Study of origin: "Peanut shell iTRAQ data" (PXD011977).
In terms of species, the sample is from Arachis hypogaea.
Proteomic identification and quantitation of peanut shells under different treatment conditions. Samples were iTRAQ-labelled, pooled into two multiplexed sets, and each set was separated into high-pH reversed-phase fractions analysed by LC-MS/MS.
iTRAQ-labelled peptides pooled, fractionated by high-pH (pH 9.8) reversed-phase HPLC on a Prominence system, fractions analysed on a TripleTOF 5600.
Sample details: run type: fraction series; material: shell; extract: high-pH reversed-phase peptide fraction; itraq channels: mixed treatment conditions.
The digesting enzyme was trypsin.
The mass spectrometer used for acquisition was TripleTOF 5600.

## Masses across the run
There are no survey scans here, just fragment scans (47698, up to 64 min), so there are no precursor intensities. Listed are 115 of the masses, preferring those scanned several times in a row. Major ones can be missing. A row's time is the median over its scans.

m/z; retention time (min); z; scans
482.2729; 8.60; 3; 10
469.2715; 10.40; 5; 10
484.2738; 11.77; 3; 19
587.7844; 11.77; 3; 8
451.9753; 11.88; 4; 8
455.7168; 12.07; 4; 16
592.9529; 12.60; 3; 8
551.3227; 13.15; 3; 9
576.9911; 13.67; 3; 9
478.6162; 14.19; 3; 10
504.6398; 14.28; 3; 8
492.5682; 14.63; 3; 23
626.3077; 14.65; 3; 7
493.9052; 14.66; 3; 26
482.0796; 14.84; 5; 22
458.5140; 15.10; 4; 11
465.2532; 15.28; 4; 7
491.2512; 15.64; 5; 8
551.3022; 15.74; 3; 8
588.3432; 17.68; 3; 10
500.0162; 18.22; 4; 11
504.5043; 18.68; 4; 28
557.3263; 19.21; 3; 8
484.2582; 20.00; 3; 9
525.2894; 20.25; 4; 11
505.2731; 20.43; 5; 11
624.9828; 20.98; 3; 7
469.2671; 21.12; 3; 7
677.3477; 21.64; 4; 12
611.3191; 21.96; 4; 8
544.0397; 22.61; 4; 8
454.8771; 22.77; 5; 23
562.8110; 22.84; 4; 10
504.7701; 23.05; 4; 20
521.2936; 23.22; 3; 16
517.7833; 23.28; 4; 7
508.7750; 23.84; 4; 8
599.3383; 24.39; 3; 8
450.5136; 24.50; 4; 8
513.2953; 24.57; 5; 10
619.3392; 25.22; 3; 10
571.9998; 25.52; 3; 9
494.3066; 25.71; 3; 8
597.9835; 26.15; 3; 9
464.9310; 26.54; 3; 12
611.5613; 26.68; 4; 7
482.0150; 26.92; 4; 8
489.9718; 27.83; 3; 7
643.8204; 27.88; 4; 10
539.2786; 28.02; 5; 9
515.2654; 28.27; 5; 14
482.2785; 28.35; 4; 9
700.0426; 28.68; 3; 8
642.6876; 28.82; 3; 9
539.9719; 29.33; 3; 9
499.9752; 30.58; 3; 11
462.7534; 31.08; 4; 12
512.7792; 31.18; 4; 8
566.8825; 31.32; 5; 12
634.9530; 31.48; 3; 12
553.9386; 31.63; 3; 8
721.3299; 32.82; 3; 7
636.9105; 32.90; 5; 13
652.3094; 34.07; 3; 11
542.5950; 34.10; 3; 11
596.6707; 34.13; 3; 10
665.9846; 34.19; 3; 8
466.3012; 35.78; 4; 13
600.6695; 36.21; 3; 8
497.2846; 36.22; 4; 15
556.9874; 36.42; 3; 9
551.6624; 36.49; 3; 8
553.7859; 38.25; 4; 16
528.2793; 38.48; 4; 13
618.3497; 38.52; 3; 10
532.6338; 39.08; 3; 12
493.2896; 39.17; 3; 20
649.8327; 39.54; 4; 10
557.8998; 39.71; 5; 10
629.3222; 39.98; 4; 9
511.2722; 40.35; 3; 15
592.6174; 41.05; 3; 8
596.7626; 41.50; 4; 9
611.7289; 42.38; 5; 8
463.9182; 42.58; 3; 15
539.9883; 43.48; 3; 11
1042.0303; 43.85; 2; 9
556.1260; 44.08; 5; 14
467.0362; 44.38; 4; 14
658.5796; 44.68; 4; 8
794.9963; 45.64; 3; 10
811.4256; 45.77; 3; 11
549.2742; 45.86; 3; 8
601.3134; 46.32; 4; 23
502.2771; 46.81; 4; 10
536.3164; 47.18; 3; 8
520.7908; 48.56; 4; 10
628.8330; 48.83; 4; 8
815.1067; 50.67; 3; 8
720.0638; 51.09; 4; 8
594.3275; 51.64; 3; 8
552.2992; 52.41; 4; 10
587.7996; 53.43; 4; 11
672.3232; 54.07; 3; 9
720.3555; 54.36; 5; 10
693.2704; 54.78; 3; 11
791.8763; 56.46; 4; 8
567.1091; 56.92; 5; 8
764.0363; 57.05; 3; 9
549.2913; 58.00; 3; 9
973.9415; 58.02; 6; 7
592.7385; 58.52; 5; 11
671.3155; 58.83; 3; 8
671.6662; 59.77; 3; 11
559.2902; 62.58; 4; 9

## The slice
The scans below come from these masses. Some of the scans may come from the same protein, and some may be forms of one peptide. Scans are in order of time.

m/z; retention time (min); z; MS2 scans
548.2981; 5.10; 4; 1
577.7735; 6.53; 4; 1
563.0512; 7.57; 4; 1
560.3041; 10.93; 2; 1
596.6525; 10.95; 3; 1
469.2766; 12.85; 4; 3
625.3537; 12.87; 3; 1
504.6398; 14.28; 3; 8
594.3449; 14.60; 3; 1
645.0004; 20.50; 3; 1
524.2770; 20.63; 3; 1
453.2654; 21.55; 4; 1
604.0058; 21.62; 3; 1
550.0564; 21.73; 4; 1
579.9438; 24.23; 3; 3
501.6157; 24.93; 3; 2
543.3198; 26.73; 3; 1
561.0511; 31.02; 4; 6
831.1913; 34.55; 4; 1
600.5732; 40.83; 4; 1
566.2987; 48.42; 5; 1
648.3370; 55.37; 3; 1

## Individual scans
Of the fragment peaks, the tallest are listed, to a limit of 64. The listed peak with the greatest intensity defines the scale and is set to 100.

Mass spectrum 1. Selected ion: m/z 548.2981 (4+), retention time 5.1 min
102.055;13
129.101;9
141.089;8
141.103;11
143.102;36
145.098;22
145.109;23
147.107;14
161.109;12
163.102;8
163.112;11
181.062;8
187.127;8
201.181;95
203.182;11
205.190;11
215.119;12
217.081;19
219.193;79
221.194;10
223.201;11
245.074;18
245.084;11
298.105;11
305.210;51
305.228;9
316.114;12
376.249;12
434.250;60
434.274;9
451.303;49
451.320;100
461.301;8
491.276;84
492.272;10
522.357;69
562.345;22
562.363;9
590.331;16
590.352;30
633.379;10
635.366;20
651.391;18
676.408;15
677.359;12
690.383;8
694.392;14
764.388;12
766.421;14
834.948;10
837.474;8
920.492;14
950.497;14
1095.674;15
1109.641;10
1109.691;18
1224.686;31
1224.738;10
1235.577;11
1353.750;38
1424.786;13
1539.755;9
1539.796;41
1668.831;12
Possible identities:
1. (itraq8)-EGVSK(itraq8)DEADEAK(itraq8), 0.99
Source protein: Ribosomal protein L7/L12 C-terminal domain-containing protein (Ahy_B10g101663, A0A444X018)
Ion assignments: 102.055 imm E, 217.081 internal DE-CO, 245.074 internal DE, 298.105 internal DEA-H2O, 305.210 whole tag, 316.114 internal DEA, 434.250 b1, 451.320 y1, 491.276 b2, 492.272 b2 isotope, 522.357 y2, 562.345 a3, 590.352 b3, 633.379 y3-H2O, 635.366 internal SK(itraq8)D, 651.391 y3, 677.359 b4, 766.421 y4, 834.948 b10^2+, 837.474 y5, 1109.691 b5, 1224.686 b6, 1353.750 b7, 1424.786 b8, 1539.796 b9, 1668.831 b10

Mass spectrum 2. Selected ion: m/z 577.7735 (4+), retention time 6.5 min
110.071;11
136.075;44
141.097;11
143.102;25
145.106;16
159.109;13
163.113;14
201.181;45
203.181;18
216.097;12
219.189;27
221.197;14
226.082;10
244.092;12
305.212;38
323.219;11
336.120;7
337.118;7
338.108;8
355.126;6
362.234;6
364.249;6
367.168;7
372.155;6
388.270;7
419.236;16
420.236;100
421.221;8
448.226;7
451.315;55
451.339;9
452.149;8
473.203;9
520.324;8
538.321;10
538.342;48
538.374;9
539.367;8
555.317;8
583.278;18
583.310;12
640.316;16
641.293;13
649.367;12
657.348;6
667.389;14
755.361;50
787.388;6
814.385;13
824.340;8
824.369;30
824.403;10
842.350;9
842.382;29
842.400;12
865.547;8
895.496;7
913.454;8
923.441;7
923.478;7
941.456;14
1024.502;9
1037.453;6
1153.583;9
Possible identities:
1. (itraq8)-DYGDSVTNQENNESK(itraq8), 0.99
Source protein: SAP domain-containing protein (Ahy_B03g063458, A0A444ZXE2)
Ion assignments: 136.075 imm Y, 216.097 internal TN, 226.082 internal EN-H2O, 244.092 internal EN, 305.212 whole tag, 336.120 internal YGD, 372.155 internal NQE, 420.236 b1, 448.226 y5^2+, 451.315 y1, 473.203 internal TNQE, 520.324 y2-H2O, 538.342 y2, 555.317 a2, 583.310 b2, 640.316 b3, 649.367 y3-H2O, 667.389 y3, 755.361 b4, 814.385 a5, 824.369 b5-H2O, 842.382 b5, 895.496 y5, 913.454 a6, 923.441 b6-H2O, 941.456 b6, 1024.502 y6

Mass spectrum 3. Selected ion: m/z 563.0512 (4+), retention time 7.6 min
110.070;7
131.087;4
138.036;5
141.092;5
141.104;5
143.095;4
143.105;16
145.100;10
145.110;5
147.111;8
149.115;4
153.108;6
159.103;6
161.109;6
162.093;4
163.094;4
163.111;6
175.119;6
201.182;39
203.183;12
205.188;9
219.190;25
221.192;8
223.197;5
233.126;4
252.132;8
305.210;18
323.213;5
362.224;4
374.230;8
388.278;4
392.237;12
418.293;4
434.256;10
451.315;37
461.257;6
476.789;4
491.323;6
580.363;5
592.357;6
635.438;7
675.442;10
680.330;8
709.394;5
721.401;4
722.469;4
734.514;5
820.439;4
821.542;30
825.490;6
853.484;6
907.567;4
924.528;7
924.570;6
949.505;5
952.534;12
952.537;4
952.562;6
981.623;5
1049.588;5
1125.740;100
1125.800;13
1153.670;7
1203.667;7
Possible identities:
1. (itraq8)-SSLEK(itraq8)EEEEEK(itraq8), 0.90
Source protein: Protein kinase domain-containing protein (Ahy_A07g032197, A0A445C673)
Ion assignments: 305.210 whole tag, 392.237 b1, 451.315 y1, 461.257 b2-H2O, 580.363 y2, 592.357 b3, 709.394 y3, 721.401 b4, 820.439 y4-H2O, 1153.670 b5

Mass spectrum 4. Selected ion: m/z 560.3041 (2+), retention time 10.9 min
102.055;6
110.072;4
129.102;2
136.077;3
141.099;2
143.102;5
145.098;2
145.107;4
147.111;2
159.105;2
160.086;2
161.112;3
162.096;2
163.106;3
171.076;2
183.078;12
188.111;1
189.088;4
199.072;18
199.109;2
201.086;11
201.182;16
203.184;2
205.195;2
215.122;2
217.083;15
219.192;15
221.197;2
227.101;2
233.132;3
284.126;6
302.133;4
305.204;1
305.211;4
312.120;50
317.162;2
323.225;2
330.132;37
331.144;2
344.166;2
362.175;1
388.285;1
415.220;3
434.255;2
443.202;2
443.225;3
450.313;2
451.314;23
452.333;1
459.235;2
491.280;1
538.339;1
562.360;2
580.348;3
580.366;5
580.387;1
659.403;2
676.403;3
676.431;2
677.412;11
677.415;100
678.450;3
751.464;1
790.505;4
Possible identities:
1. (ac)-ASEIPEK(itraq8), 0.99
Source protein: Nodulin-related protein 1 (Ahy_B03g062506, A0A444ZUV7)
Ion assignments: 102.055 imm E, 183.078 b2-H2O, 189.088 internal SE-CO, 199.072 internal SE-H2O, 199.109 internal PE-CO, 201.086 b2, 217.083 internal SE, 227.101 internal PE, 302.133 a3, 305.211 whole tag, 312.120 b3-H2O, 330.132 b3, 415.220 a4, 443.225 b4, 451.314 y1, 562.360 y2-H2O, 580.366 y2, 659.403 y3-H2O, 677.415 y3, 790.505 y4

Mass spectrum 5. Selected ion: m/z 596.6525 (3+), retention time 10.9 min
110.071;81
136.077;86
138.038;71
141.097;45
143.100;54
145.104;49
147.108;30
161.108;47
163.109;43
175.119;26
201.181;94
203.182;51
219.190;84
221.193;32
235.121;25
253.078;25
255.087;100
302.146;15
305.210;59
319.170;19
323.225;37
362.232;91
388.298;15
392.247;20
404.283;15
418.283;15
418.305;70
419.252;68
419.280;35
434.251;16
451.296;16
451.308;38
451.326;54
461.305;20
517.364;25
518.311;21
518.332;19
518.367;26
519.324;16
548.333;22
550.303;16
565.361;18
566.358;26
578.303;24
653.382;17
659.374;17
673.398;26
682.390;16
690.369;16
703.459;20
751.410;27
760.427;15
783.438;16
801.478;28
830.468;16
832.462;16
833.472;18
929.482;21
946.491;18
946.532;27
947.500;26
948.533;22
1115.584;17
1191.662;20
Possible identities:
1. (itraq8)-GPVNN(deam)AQQQLISGR isolated at M+1, 0.40
2. (itraq8)-GPVNNAQQQLISGR isolated at M+2, 0.25
3. (itraq8)-GPVN(deam)NAQQQLISGR isolated at M+1, 0.15
Source protein: Microtubule-associated protein (Ahy_A03g010796, A0A445DNH7)
Ion assignments (first sequence): 175.119 y1, 302.146 y3-NH3, 305.210 whole tag, 319.170 y3, 362.232 b1, 673.398 y6, 783.438 y7-H2O, 801.478 y7, 929.482 y8, 1115.584 y10

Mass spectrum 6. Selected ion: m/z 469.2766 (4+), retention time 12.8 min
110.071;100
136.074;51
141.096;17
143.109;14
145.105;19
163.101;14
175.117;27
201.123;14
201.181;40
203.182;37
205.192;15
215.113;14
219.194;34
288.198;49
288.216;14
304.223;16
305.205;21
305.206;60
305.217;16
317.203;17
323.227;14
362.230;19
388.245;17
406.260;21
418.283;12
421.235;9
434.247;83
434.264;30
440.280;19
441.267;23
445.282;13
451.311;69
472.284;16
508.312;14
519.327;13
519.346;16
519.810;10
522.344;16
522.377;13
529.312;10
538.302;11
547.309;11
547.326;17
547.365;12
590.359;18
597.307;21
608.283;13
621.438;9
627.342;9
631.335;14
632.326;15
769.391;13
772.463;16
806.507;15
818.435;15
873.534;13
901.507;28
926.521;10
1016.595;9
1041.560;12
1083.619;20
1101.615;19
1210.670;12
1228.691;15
Possible identities:
1. (itraq8)-EIVDGIHGQVAK(itraq8), 0.99
Source protein: V-type proton ATPase subunit C (Ahy_B06g084560, A0A444YS81)
Ion assignments: 110.071 imm H, 305.206 whole tag, 406.260 a1, 434.247 b1, 451.311 y1, 472.284 y6^2+, 519.346 a2, 522.344 y2, 529.312 b2-H2O, 547.326 b2, 621.438 y3, 627.342 b9^2+, 806.507 y5, 818.435 b5, 926.521 y6-NH3, 1210.670 y9-H2O, 1228.691 y9

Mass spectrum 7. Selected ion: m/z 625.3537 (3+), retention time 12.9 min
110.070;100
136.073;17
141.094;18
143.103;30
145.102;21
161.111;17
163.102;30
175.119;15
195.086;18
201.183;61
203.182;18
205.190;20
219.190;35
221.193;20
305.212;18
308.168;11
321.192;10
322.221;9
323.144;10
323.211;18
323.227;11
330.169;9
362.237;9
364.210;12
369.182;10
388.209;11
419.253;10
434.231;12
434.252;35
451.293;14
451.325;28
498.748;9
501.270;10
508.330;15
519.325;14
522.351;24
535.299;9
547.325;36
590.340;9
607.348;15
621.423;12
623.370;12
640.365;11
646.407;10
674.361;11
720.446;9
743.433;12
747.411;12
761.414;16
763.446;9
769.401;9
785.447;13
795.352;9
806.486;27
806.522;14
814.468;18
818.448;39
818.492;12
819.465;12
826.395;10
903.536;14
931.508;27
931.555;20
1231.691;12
Same neutral mass as scan 6, in a different charge state and at about the same time. Shared peaks include scan 6's b1, b2, b5 and y2.
Possible identities:
1. (itraq8)-EIVDGIHGQVAK(itraq8), 0.99
Source protein: V-type proton ATPase subunit C (Ahy_B06g084560, A0A444YS81)
Ion assignments: 110.070 imm H, 305.212 whole tag, 308.168 internal GIH, 323.144 internal HGQ, 434.252 b1, 451.325 y1, 519.325 a2, 522.351 y2, 547.325 b2, 621.423 y3, 646.407 b3, 743.433 b4-H2O, 761.414 b4, 806.486 y5, 818.448 b5, 819.465 b5 isotope, 903.536 a6, 931.555 b6

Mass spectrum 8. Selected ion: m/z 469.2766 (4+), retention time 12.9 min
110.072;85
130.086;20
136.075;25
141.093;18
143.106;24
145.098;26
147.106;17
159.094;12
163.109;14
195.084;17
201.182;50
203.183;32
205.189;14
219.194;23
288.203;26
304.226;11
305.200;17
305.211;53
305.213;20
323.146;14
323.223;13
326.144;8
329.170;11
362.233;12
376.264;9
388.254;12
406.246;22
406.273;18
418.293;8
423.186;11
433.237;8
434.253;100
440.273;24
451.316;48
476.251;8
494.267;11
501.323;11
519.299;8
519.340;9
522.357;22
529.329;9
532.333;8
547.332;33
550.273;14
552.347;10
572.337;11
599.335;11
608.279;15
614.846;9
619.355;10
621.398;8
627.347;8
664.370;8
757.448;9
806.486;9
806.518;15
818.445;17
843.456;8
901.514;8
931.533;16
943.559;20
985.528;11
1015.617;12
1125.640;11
The same precursor as scan 6 and at about the same time. Shared peaks include scan 6's b1, b2, b5, b9^2+, y1, y2 and y5.
Possible identities:
1. (itraq8)-EIVDGIHGQVAK(itraq8), 0.99
Source protein: V-type proton ATPase subunit C (Ahy_B06g084560, A0A444YS81)
Ion assignments: 110.072 imm H, 305.211 whole tag, 323.146 internal HGQ, 406.273 a1, 434.253 b1, 451.316 y1, 519.340 a2, 522.357 y2, 529.329 b2-H2O, 547.332 b2, 614.846 y9^2+, 621.398 y3, 627.347 b9^2+, 664.370 y10^2+, 806.518 y5, 818.445 b5, 931.533 b6, 943.559 y6, 1125.640 b8

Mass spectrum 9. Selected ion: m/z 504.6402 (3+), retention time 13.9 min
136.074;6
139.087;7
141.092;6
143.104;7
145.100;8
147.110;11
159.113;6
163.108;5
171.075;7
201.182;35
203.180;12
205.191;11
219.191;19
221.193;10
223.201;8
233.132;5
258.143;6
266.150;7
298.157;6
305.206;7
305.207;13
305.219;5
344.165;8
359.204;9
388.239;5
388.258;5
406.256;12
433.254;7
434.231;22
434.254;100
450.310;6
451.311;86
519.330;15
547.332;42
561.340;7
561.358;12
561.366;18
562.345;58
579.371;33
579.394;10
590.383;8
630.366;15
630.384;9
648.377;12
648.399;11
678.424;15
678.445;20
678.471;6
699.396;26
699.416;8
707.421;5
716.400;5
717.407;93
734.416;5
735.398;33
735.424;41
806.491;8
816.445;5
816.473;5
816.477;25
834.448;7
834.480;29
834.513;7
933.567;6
Possible identities:
1. (itraq8)-ELTSVVQK(itraq8), 0.99
Source protein: 40S ribosomal protein S3 (Ahy_A01g001693, A0A0A6ZDX8)
Ion assignments: 305.207 whole tag, 406.256 a1, 434.254 b1, 451.311 y1, 519.330 a2, 547.332 b2, 561.358 y2-H2O, 562.345 y2-NH3, 579.371 y2, 630.384 b3-H2O, 648.377 b3, 678.445 y3, 707.421 a4, 717.407 b4-H2O, 735.424 b4, 806.491 a5, 816.477 b5-H2O, 834.480 b5, 933.567 b6

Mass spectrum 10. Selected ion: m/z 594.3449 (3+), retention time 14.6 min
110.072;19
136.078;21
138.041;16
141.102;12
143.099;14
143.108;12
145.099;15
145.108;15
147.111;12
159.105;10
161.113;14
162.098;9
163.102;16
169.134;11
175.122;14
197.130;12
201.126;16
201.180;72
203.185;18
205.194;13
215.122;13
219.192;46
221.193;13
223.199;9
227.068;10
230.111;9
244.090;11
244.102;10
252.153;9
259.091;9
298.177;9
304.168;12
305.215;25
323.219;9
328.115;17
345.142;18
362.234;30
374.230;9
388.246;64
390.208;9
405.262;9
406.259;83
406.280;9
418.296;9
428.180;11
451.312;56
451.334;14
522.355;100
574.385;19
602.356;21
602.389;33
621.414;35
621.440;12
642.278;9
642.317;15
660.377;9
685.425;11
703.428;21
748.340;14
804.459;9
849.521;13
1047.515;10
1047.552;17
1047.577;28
Possible identities:
1. (itraq8)-TPVTTQDLVAK(itraq8), 0.99
Source protein: Phosphatidate cytidylyltransferase (Ahy_A04g021136, A0A445DJH5)
Ion assignments: 298.177 internal PVT, 305.215 whole tag, 345.142 internal TQD, 406.259 b1, 451.312 y1, 522.355 y2, 574.385 a3, 602.389 b3, 621.414 y3, 685.425 b4-H2O, 703.428 b4, 804.459 b5, 849.521 y5, 1047.552 b7

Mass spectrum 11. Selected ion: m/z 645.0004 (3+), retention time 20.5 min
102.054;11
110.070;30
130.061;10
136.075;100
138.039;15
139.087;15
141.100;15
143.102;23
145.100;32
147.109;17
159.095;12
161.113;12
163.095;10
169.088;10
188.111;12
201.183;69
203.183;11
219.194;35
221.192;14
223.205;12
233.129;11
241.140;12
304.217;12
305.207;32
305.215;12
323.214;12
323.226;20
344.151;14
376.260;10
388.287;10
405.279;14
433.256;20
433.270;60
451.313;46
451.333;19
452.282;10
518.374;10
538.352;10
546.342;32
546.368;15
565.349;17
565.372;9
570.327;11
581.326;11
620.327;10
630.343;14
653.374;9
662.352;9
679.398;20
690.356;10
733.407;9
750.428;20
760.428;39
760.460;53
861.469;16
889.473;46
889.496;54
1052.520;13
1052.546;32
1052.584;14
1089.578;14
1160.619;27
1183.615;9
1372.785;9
Possible identities:
1. (itraq8)-QIVDEYMANNK(itraq8), 0.99
Source protein: Calreticulin (Ahy_B03g068215, A0A445A8Z7)
Ion assignments: 102.054 imm E, 136.075 imm Y, 305.215 whole tag, 344.151 internal VDE, 405.279 a1, 433.270 b1, 451.313 y1, 518.374 a2, 546.368 b2, 565.372 y2, 662.352 y3-NH3, 679.398 y3, 733.407 y4-NH3, 750.428 y4, 760.460 b4, 889.496 b5, 1052.546 b6, 1183.615 b7

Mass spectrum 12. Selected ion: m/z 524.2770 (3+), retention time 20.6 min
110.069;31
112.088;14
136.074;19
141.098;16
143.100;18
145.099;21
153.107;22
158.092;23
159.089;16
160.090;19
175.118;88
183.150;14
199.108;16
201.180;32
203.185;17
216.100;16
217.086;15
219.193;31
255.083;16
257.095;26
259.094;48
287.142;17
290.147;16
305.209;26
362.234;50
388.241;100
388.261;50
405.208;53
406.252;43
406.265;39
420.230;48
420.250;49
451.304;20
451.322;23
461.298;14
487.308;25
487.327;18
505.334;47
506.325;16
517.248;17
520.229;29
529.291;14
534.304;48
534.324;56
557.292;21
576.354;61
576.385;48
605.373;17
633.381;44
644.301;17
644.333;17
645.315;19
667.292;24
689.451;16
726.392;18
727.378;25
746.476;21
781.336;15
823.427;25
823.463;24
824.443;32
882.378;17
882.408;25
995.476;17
Possible identities:
1. (itraq8)-TVALTNFDTER, 0.99
Source protein: NADP-dependent oxidoreductase domain-containing protein (Ahy_A02g006687, A0A445EAM9)
Ion assignments: 112.088 imm R-NH3, 158.092 y1-NH3, 175.118 y1, 287.142 y2-NH3, 305.209 whole tag, 405.208 y3, 406.265 b1, 487.327 b2-H2O, 505.334 b2, 520.229 y4, 576.354 b3, 667.292 y5, 689.451 b4, 781.336 y6, 882.408 y7, 995.476 y8

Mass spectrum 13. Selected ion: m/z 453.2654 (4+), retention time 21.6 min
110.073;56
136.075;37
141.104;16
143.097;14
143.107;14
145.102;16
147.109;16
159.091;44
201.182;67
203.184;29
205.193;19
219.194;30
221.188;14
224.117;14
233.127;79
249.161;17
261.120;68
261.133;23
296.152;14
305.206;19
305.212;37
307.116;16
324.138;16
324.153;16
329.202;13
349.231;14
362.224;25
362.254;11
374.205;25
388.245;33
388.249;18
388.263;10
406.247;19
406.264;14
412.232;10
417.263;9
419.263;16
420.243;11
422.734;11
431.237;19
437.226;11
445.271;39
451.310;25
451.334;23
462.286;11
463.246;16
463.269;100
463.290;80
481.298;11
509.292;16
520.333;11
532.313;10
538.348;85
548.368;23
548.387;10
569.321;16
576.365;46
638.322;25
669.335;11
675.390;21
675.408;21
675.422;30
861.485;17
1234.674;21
Possible identities:
1. (itraq8)-TGLPYIWHSK(itraq8), 0.99
Source protein: UDP-arabinopyranose mutase (Ahy_A05g024137, A0A445D5H5)
Ion assignments: 110.073 imm H, 136.075 imm Y, 159.091 imm W, 305.212 whole tag, 329.202 y3-H2O^2+, 374.205 internal LPY, 406.264 b1, 412.232 y7^3+, 422.734 y4-NH3^2+, 431.237 y4^2+, 437.226 internal IWH, 445.271 b2-H2O, 451.310 y1, 463.290 b2, 520.333 y2-H2O, 538.348 y2, 548.368 a3, 569.321 y6^2+, 576.365 b3, 675.408 y3, 861.485 y4, 1234.674 y7

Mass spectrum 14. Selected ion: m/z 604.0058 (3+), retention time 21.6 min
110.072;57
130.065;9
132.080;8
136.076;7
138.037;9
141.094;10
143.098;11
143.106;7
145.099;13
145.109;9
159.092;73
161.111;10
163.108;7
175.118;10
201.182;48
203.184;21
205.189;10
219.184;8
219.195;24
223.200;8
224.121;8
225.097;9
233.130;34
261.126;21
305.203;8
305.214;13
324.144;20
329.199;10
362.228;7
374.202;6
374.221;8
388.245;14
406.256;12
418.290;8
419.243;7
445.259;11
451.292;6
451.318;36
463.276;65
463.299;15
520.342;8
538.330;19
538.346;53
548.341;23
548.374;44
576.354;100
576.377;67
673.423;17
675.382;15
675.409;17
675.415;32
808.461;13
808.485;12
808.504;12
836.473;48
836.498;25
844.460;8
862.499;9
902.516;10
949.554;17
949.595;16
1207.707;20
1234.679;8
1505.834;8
Same neutral mass as scan 13, in a different charge state and at about the same time. Recurring here: that scan's b1, b3, y1, y2, y3 and y7.
Possible identities:
1. (itraq8)-TGLPYIWHSK(itraq8), 0.99
Source protein: UDP-arabinopyranose mutase (Ahy_A05g024137, A0A445D5H5)
Ion assignments: 110.072 imm H, 136.076 imm Y, 159.092 imm W, 225.097 internal HS, 233.130 internal PY-CO, 261.126 internal PY, 305.214 whole tag, 324.144 internal WH, 329.199 y3-H2O^2+, 374.202 internal LPY, 406.256 b1, 445.259 b2-H2O, 451.318 y1, 463.276 b2, 520.342 y2-H2O, 538.346 y2, 548.374 a3, 576.377 b3, 673.423 b4, 675.409 y3, 808.485 a5, 836.473 b5, 844.460 y4-NH3, 949.554 b6, 1234.679 y7

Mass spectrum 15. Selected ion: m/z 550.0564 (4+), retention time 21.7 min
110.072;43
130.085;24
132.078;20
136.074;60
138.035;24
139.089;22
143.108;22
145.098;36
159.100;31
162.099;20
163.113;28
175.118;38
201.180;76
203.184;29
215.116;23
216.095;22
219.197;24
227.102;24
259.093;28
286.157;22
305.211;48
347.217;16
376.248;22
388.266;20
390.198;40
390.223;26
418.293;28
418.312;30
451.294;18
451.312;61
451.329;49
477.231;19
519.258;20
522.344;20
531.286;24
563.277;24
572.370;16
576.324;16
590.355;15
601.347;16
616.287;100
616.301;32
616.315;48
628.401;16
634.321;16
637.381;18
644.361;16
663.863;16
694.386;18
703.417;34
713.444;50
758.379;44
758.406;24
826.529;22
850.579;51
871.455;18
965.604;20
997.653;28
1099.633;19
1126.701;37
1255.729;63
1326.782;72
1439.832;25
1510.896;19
Possible identities:
1. (itraq8)-LK(itraq8)FEEAIAAPESQR, 0.99
Source protein: Serine/threonine-protein phosphatase 5 (Ahy_B01g051504, A0A445AM10)
Ion assignments: 175.118 y1, 286.157 y2-NH3, 305.211 whole tag, 390.198 y3, 418.293 b1, 519.258 y4, 616.301 y5, 758.379 y7, 850.579 b2, 871.455 y8, 997.653 b3, 1126.701 b4, 1255.729 b5, 1326.782 b6, 1439.832 b7, 1510.896 b8

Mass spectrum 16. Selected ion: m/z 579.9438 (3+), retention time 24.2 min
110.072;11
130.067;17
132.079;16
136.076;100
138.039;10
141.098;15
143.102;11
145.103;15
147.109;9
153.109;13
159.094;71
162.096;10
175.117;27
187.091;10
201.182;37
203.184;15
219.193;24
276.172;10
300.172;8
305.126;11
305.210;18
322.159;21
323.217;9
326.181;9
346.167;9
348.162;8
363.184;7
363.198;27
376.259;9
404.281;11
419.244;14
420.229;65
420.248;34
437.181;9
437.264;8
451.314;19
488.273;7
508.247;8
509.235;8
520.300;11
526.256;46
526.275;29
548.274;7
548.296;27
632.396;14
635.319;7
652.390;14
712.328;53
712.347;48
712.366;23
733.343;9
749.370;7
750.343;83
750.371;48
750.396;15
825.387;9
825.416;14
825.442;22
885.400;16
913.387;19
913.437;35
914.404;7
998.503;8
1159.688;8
Possible identities:
1. (itraq8)-DQSDYLWYSTR, 0.99
Source protein: Beta-galactosidase (Ahy_B03g068786, A0A445AAT1)
Ion assignments: 136.076 imm Y, 159.094 imm W, 175.117 y1, 276.172 y2, 300.172 internal LW, 305.210 whole tag, 346.167 y3-NH3, 348.162 y5-NH3^2+, 363.198 y3, 420.248 b1, 437.181 internal WYS, 508.247 y4-H2O, 509.235 y4-NH3, 520.300 a2, 526.256 y4, 548.296 b2, 635.319 b3, 712.347 y5, 733.343 b4-NH3, 750.371 b4, 825.416 y6, 913.437 b5

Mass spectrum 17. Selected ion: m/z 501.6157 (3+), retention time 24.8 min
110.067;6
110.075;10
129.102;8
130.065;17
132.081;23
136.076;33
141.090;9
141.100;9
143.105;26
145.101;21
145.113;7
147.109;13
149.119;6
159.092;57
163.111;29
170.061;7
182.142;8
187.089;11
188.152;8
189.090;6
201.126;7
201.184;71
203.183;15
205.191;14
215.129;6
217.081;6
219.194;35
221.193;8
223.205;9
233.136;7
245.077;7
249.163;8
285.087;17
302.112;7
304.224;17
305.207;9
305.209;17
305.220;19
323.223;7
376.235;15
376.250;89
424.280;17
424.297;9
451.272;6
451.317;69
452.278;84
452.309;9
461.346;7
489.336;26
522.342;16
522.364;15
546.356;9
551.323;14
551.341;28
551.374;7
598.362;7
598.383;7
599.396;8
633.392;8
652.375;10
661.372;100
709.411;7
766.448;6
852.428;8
Possible identities:
1. (itraq8)-FVWDEAK(itraq8), 0.99
Source protein: V-type proton ATPase subunit C (Ahy_B06g084560, A0A444YS81)
Ion assignments: 159.092 imm W, 305.209 whole tag, 424.280 a1, 451.317 y1, 452.278 b1, 522.364 y2, 551.341 b2, 633.392 y3-H2O, 709.411 a3, 766.448 y4, 852.428 b4

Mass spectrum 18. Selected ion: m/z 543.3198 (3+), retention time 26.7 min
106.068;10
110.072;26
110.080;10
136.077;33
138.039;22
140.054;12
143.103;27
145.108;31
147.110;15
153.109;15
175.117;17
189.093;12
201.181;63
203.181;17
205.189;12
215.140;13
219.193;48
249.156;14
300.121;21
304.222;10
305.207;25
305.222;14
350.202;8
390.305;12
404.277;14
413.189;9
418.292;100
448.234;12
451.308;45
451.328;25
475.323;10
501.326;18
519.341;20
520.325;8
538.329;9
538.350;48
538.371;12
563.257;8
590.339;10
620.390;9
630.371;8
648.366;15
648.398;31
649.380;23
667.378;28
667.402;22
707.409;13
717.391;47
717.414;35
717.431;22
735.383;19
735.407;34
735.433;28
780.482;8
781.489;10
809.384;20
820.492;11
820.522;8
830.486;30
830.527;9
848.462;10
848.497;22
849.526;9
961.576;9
Possible identities:
1. (itraq8)-LTESLLESK(itraq8), 0.99
Source protein: Microtubule-associated protein (Ahy_A03g010796, A0A445DNH7)
Ion assignments: 305.207 whole tag, 390.305 a1, 418.292 b1, 451.308 y1, 501.326 b2-H2O, 519.341 b2, 520.325 y2-H2O, 538.350 y2, 620.390 a3, 630.371 b3-H2O, 648.398 b3, 649.380 y3-H2O, 667.402 y3, 707.409 a4, 717.414 b4-H2O, 735.407 b4, 780.482 y4, 820.492 a5, 830.486 b5-H2O, 848.497 b5, 961.576 b6

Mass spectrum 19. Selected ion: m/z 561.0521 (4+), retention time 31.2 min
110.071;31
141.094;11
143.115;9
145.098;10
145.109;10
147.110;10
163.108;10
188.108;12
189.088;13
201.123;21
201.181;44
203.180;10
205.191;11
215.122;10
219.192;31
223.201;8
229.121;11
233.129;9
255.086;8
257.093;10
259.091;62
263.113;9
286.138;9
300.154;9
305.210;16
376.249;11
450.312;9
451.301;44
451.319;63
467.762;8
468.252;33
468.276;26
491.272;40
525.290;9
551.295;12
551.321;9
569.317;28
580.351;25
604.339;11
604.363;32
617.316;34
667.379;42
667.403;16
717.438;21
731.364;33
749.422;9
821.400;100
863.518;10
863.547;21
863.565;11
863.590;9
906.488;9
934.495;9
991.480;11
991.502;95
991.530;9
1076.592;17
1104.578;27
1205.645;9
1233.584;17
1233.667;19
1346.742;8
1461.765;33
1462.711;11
Possible identities:
1. (itraq8)-YTHDLGLELDLSEK(itraq8), 0.99
Source protein: Glutaredoxin-dependent peroxiredoxin (Ahy_B05g074802, Q06H32)
Ion assignments: 110.071 imm H, 201.123 internal LS, 229.121 internal DL, 286.138 internal DLG, 300.154 internal GLE, 305.210 whole tag, 451.319 y1, 467.762 b5^2+, 468.276 b1, 551.321 b2-H2O, 569.317 b2, 580.351 y2, 617.316 b8^2+, 667.403 y3, 731.364 b10^2+, 821.400 b4, 906.488 a5, 934.495 b5, 991.502 b6, 991.530 y6-NH3, 1076.592 a7, 1104.578 b7, 1205.645 a8, 1233.667 b8, 1346.742 b9, 1461.765 b10

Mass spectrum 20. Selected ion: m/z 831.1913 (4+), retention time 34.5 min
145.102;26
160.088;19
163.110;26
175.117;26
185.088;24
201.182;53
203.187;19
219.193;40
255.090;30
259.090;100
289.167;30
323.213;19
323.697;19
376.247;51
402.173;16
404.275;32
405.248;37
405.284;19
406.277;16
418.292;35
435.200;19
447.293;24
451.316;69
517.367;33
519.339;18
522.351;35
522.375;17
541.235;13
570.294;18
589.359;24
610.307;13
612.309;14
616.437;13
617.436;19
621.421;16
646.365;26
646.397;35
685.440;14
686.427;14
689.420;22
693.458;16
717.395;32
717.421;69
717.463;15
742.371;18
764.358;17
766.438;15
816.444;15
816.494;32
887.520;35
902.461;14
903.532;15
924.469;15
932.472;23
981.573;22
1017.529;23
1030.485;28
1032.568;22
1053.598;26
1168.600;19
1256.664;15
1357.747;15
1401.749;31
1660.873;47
Possible identities:
1. (itraq8)-AAAAGAVAPPPIPGSSVVTFTTM(ox)QSAVAK(itraq8), 0.90
Source protein: Dihydrolipoamide acetyltransferase component of pyruvate dehydrogenase complex (DS421_19g671500, A0A6B9VDK1)
Ion assignments: 376.247 b1, 405.248 internal PPPI, 447.293 b2, 451.316 y1, 522.351 y2, 589.359 b4, 621.421 y3, 646.397 b5, 689.420 a6, 717.421 b6, 816.494 b7, 887.520 b8, 1256.664 y9

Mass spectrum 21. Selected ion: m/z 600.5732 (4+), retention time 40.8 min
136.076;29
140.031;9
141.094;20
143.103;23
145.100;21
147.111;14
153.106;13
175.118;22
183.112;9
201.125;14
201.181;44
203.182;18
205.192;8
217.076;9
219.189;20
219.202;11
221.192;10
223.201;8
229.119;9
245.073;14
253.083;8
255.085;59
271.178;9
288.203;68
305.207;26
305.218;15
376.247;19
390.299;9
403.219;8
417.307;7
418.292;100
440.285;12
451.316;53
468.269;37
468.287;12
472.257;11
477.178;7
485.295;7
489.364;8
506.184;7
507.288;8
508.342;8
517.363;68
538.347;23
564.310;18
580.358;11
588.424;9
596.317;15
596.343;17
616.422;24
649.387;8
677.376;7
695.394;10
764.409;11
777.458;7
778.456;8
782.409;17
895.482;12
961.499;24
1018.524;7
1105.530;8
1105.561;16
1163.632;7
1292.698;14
Possible identities:
1. (itraq8)-IVVGNNFDEIVLDESK(itraq8), 0.99
Source protein: Protein disulfide-isomerase (Ahy_A08g039303, A0A445BVW9)
Ion assignments: 305.207 whole tag, 390.299 a1, 418.292 b1, 451.316 y1, 489.364 a2, 506.184 internal NFDE, 517.363 b2, 538.347 y2, 588.424 a3, 596.343 prec-NH3^4+, 616.422 b3, 649.387 y3-H2O, 764.409 y4-H2O, 782.409 y4, 895.482 y5, 1163.632 b8, 1292.698 b9

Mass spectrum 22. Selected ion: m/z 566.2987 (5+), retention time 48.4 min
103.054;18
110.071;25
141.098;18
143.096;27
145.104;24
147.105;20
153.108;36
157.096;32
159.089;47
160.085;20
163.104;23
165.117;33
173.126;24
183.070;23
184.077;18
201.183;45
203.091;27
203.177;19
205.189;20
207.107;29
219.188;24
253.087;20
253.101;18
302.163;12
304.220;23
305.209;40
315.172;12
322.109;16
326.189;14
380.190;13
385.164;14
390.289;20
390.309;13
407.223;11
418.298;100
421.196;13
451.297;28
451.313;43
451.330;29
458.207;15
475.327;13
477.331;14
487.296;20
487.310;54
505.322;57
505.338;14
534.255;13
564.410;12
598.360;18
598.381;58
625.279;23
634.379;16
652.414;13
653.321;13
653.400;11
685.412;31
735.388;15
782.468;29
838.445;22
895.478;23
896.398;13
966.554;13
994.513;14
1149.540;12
Possible identities:
1. (itraq8)-LSFADGVWVDHSLSLNPSFK(itraq8), 0.99
Source protein: Protein kinase domain-containing protein (Ahy_A07g034302, A0A445CBV1)
Ion assignments: 110.071 imm H, 159.089 imm W, 305.209 whole tag, 390.309 a1, 418.298 b1, 451.313 y1, 477.331 a2, 487.310 b2-H2O, 505.322 b2, 598.381 y2, 634.379 b3-H2O, 685.412 y3, 782.468 y4, 838.445 b5, 895.478 b6, 966.554 a7, 994.513 b7

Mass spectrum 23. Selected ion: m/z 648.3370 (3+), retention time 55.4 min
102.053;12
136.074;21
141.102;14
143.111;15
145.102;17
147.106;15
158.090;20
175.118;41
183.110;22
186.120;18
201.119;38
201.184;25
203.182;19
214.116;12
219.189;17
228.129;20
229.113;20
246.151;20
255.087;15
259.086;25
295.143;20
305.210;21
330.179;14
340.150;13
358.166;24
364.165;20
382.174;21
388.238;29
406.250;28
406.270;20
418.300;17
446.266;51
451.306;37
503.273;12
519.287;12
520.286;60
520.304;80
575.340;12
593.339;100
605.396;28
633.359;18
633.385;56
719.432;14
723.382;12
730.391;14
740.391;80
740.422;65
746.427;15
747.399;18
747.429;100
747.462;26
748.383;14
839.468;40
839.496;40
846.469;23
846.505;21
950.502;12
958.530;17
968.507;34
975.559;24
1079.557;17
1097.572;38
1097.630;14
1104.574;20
Possible identities:
1. (itraq8)-TNLNVEEVFFSIAR, 0.99
Source protein: Ras-related protein (Ahy_B06g082010, A0A444YMM6)
Ion assignments: 102.053 imm E, 158.090 y1-NH3, 175.118 y1, 183.110 internal SI-H2O, 186.120 internal NV-CO, 201.119 internal SI, 214.116 internal NV, 228.129 internal NL, 229.113 internal VE, 246.151 y2, 295.143 internal FF, 305.210 whole tag, 340.150 internal VEE-H2O, 358.166 internal VEE, 364.165 internal FFS-H2O, 382.174 internal FFS, 406.270 b1, 446.266 y4, 503.273 b2-NH3, 520.304 b2, 575.340 y5-H2O, 593.339 y5, 605.396 a3, 633.385 b3, 719.432 a4, 723.382 y6-NH3, 730.391 b4-NH3, 740.422 y6, 747.429 b4, 839.468 y7, 846.505 b5, 950.502 y8-H2O, 958.530 b6-NH3, 968.507 y8, 975.559 b6, 1079.557 y9-H2O, 1097.572 y9, 1104.574 b7

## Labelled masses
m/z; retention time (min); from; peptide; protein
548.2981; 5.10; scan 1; (itraq8)-EGVSK(itraq8)DEADEAK(itraq8); Ribosomal protein L7/L12 C-terminal domain-containing protein (A0A444X018)
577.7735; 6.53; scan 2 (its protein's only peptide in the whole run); (itraq8)-DYGDSVTNQENNESK(itraq8); SAP domain-containing protein (A0A444ZXE2) (rests on one peptide)
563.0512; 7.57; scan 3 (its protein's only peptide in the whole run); (itraq8)-SSLEK(itraq8)EEEEEK(itraq8); Protein kinase domain-containing protein (A0A445C673) (rests on one peptide)
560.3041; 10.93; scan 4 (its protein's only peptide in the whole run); (ac)-ASEIPEK(itraq8); Nodulin-related protein 1 (A0A444ZUV7) (rests on one peptide)
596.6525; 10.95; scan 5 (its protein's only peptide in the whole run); (itraq8)-GPVNN(deam)AQQQLISGR isolated at M+1 (uncertain); Microtubule-associated protein (A0A445DNH7) (rests on one peptide)
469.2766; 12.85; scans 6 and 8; (itraq8)-EIVDGIHGQVAK(itraq8); V-type proton ATPase subunit C (A0A444YS81)
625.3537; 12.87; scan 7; (itraq8)-EIVDGIHGQVAK(itraq8); V-type proton ATPase subunit C (A0A444YS81)
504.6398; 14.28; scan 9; (itraq8)-ELTSVVQK(itraq8); 40S ribosomal protein S3 (A0A0A6ZDX8)
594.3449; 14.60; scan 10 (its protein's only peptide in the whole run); (itraq8)-TPVTTQDLVAK(itraq8); Phosphatidate cytidylyltransferase (A0A445DJH5) (rests on one peptide)
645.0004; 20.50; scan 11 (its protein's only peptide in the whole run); (itraq8)-QIVDEYMANNK(itraq8); Calreticulin (A0A445A8Z7) (rests on one peptide)
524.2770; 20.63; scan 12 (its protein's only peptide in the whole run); (itraq8)-TVALTNFDTER; NADP-dependent oxidoreductase domain-containing protein (A0A445EAM9) (rests on one peptide)
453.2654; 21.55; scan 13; (itraq8)-TGLPYIWHSK(itraq8); UDP-arabinopyranose mutase (A0A445D5H5)
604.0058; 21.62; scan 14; (itraq8)-TGLPYIWHSK(itraq8); UDP-arabinopyranose mutase (A0A445D5H5)
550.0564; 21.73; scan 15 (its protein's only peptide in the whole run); (itraq8)-LK(itraq8)FEEAIAAPESQR; Serine/threonine-protein phosphatase 5 (A0A445AM10) (rests on one peptide)
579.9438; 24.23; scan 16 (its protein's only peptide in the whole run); (itraq8)-DQSDYLWYSTR; Beta-galactosidase (A0A445AAT1) (rests on one peptide)
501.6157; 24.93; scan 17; (itraq8)-FVWDEAK(itraq8); V-type proton ATPase subunit C (A0A444YS81)
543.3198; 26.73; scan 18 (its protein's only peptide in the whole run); (itraq8)-LTESLLESK(itraq8); Microtubule-associated protein (A0A445DNH7) (rests on one peptide)
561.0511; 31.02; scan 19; (itraq8)-YTHDLGLELDLSEK(itraq8); Glutaredoxin-dependent peroxiredoxin (Q06H32)
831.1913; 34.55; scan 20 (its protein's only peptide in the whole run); (itraq8)-AAAAGAVAPPPIPGSSVVTFTTM(ox)QSAVAK(itraq8); Dihydrolipoamide acetyltransferase component of pyruvate dehydrogenase complex (A0A6B9VDK1) (rests on one peptide)
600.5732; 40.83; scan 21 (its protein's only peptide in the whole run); (itraq8)-IVVGNNFDEIVLDESK(itraq8); Protein disulfide-isomerase (A0A445BVW9) (rests on one peptide)
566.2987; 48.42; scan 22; (itraq8)-LSFADGVWVDHSLSLNPSFK(itraq8); Protein kinase domain-containing protein (A0A445CBV1)
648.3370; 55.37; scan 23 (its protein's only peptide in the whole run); (itraq8)-TNLNVEEVFFSIAR; Ras-related protein (A0A444YMM6) (rests on one peptide)

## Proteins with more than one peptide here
- Scans 5 and 18: 2 peptides of Microtubule-associated protein (Ahy_A03g010796, A0A445DNH7). These scans cover residues 114-122 and 591-604 of its 651 residues.
- Scans 6, 7, 8 and 17: 2 peptides of V-type proton ATPase subunit C (Ahy_B06g084560, A0A444YS81). These scans cover residues 105-111 and 120-131 of its 407 residues.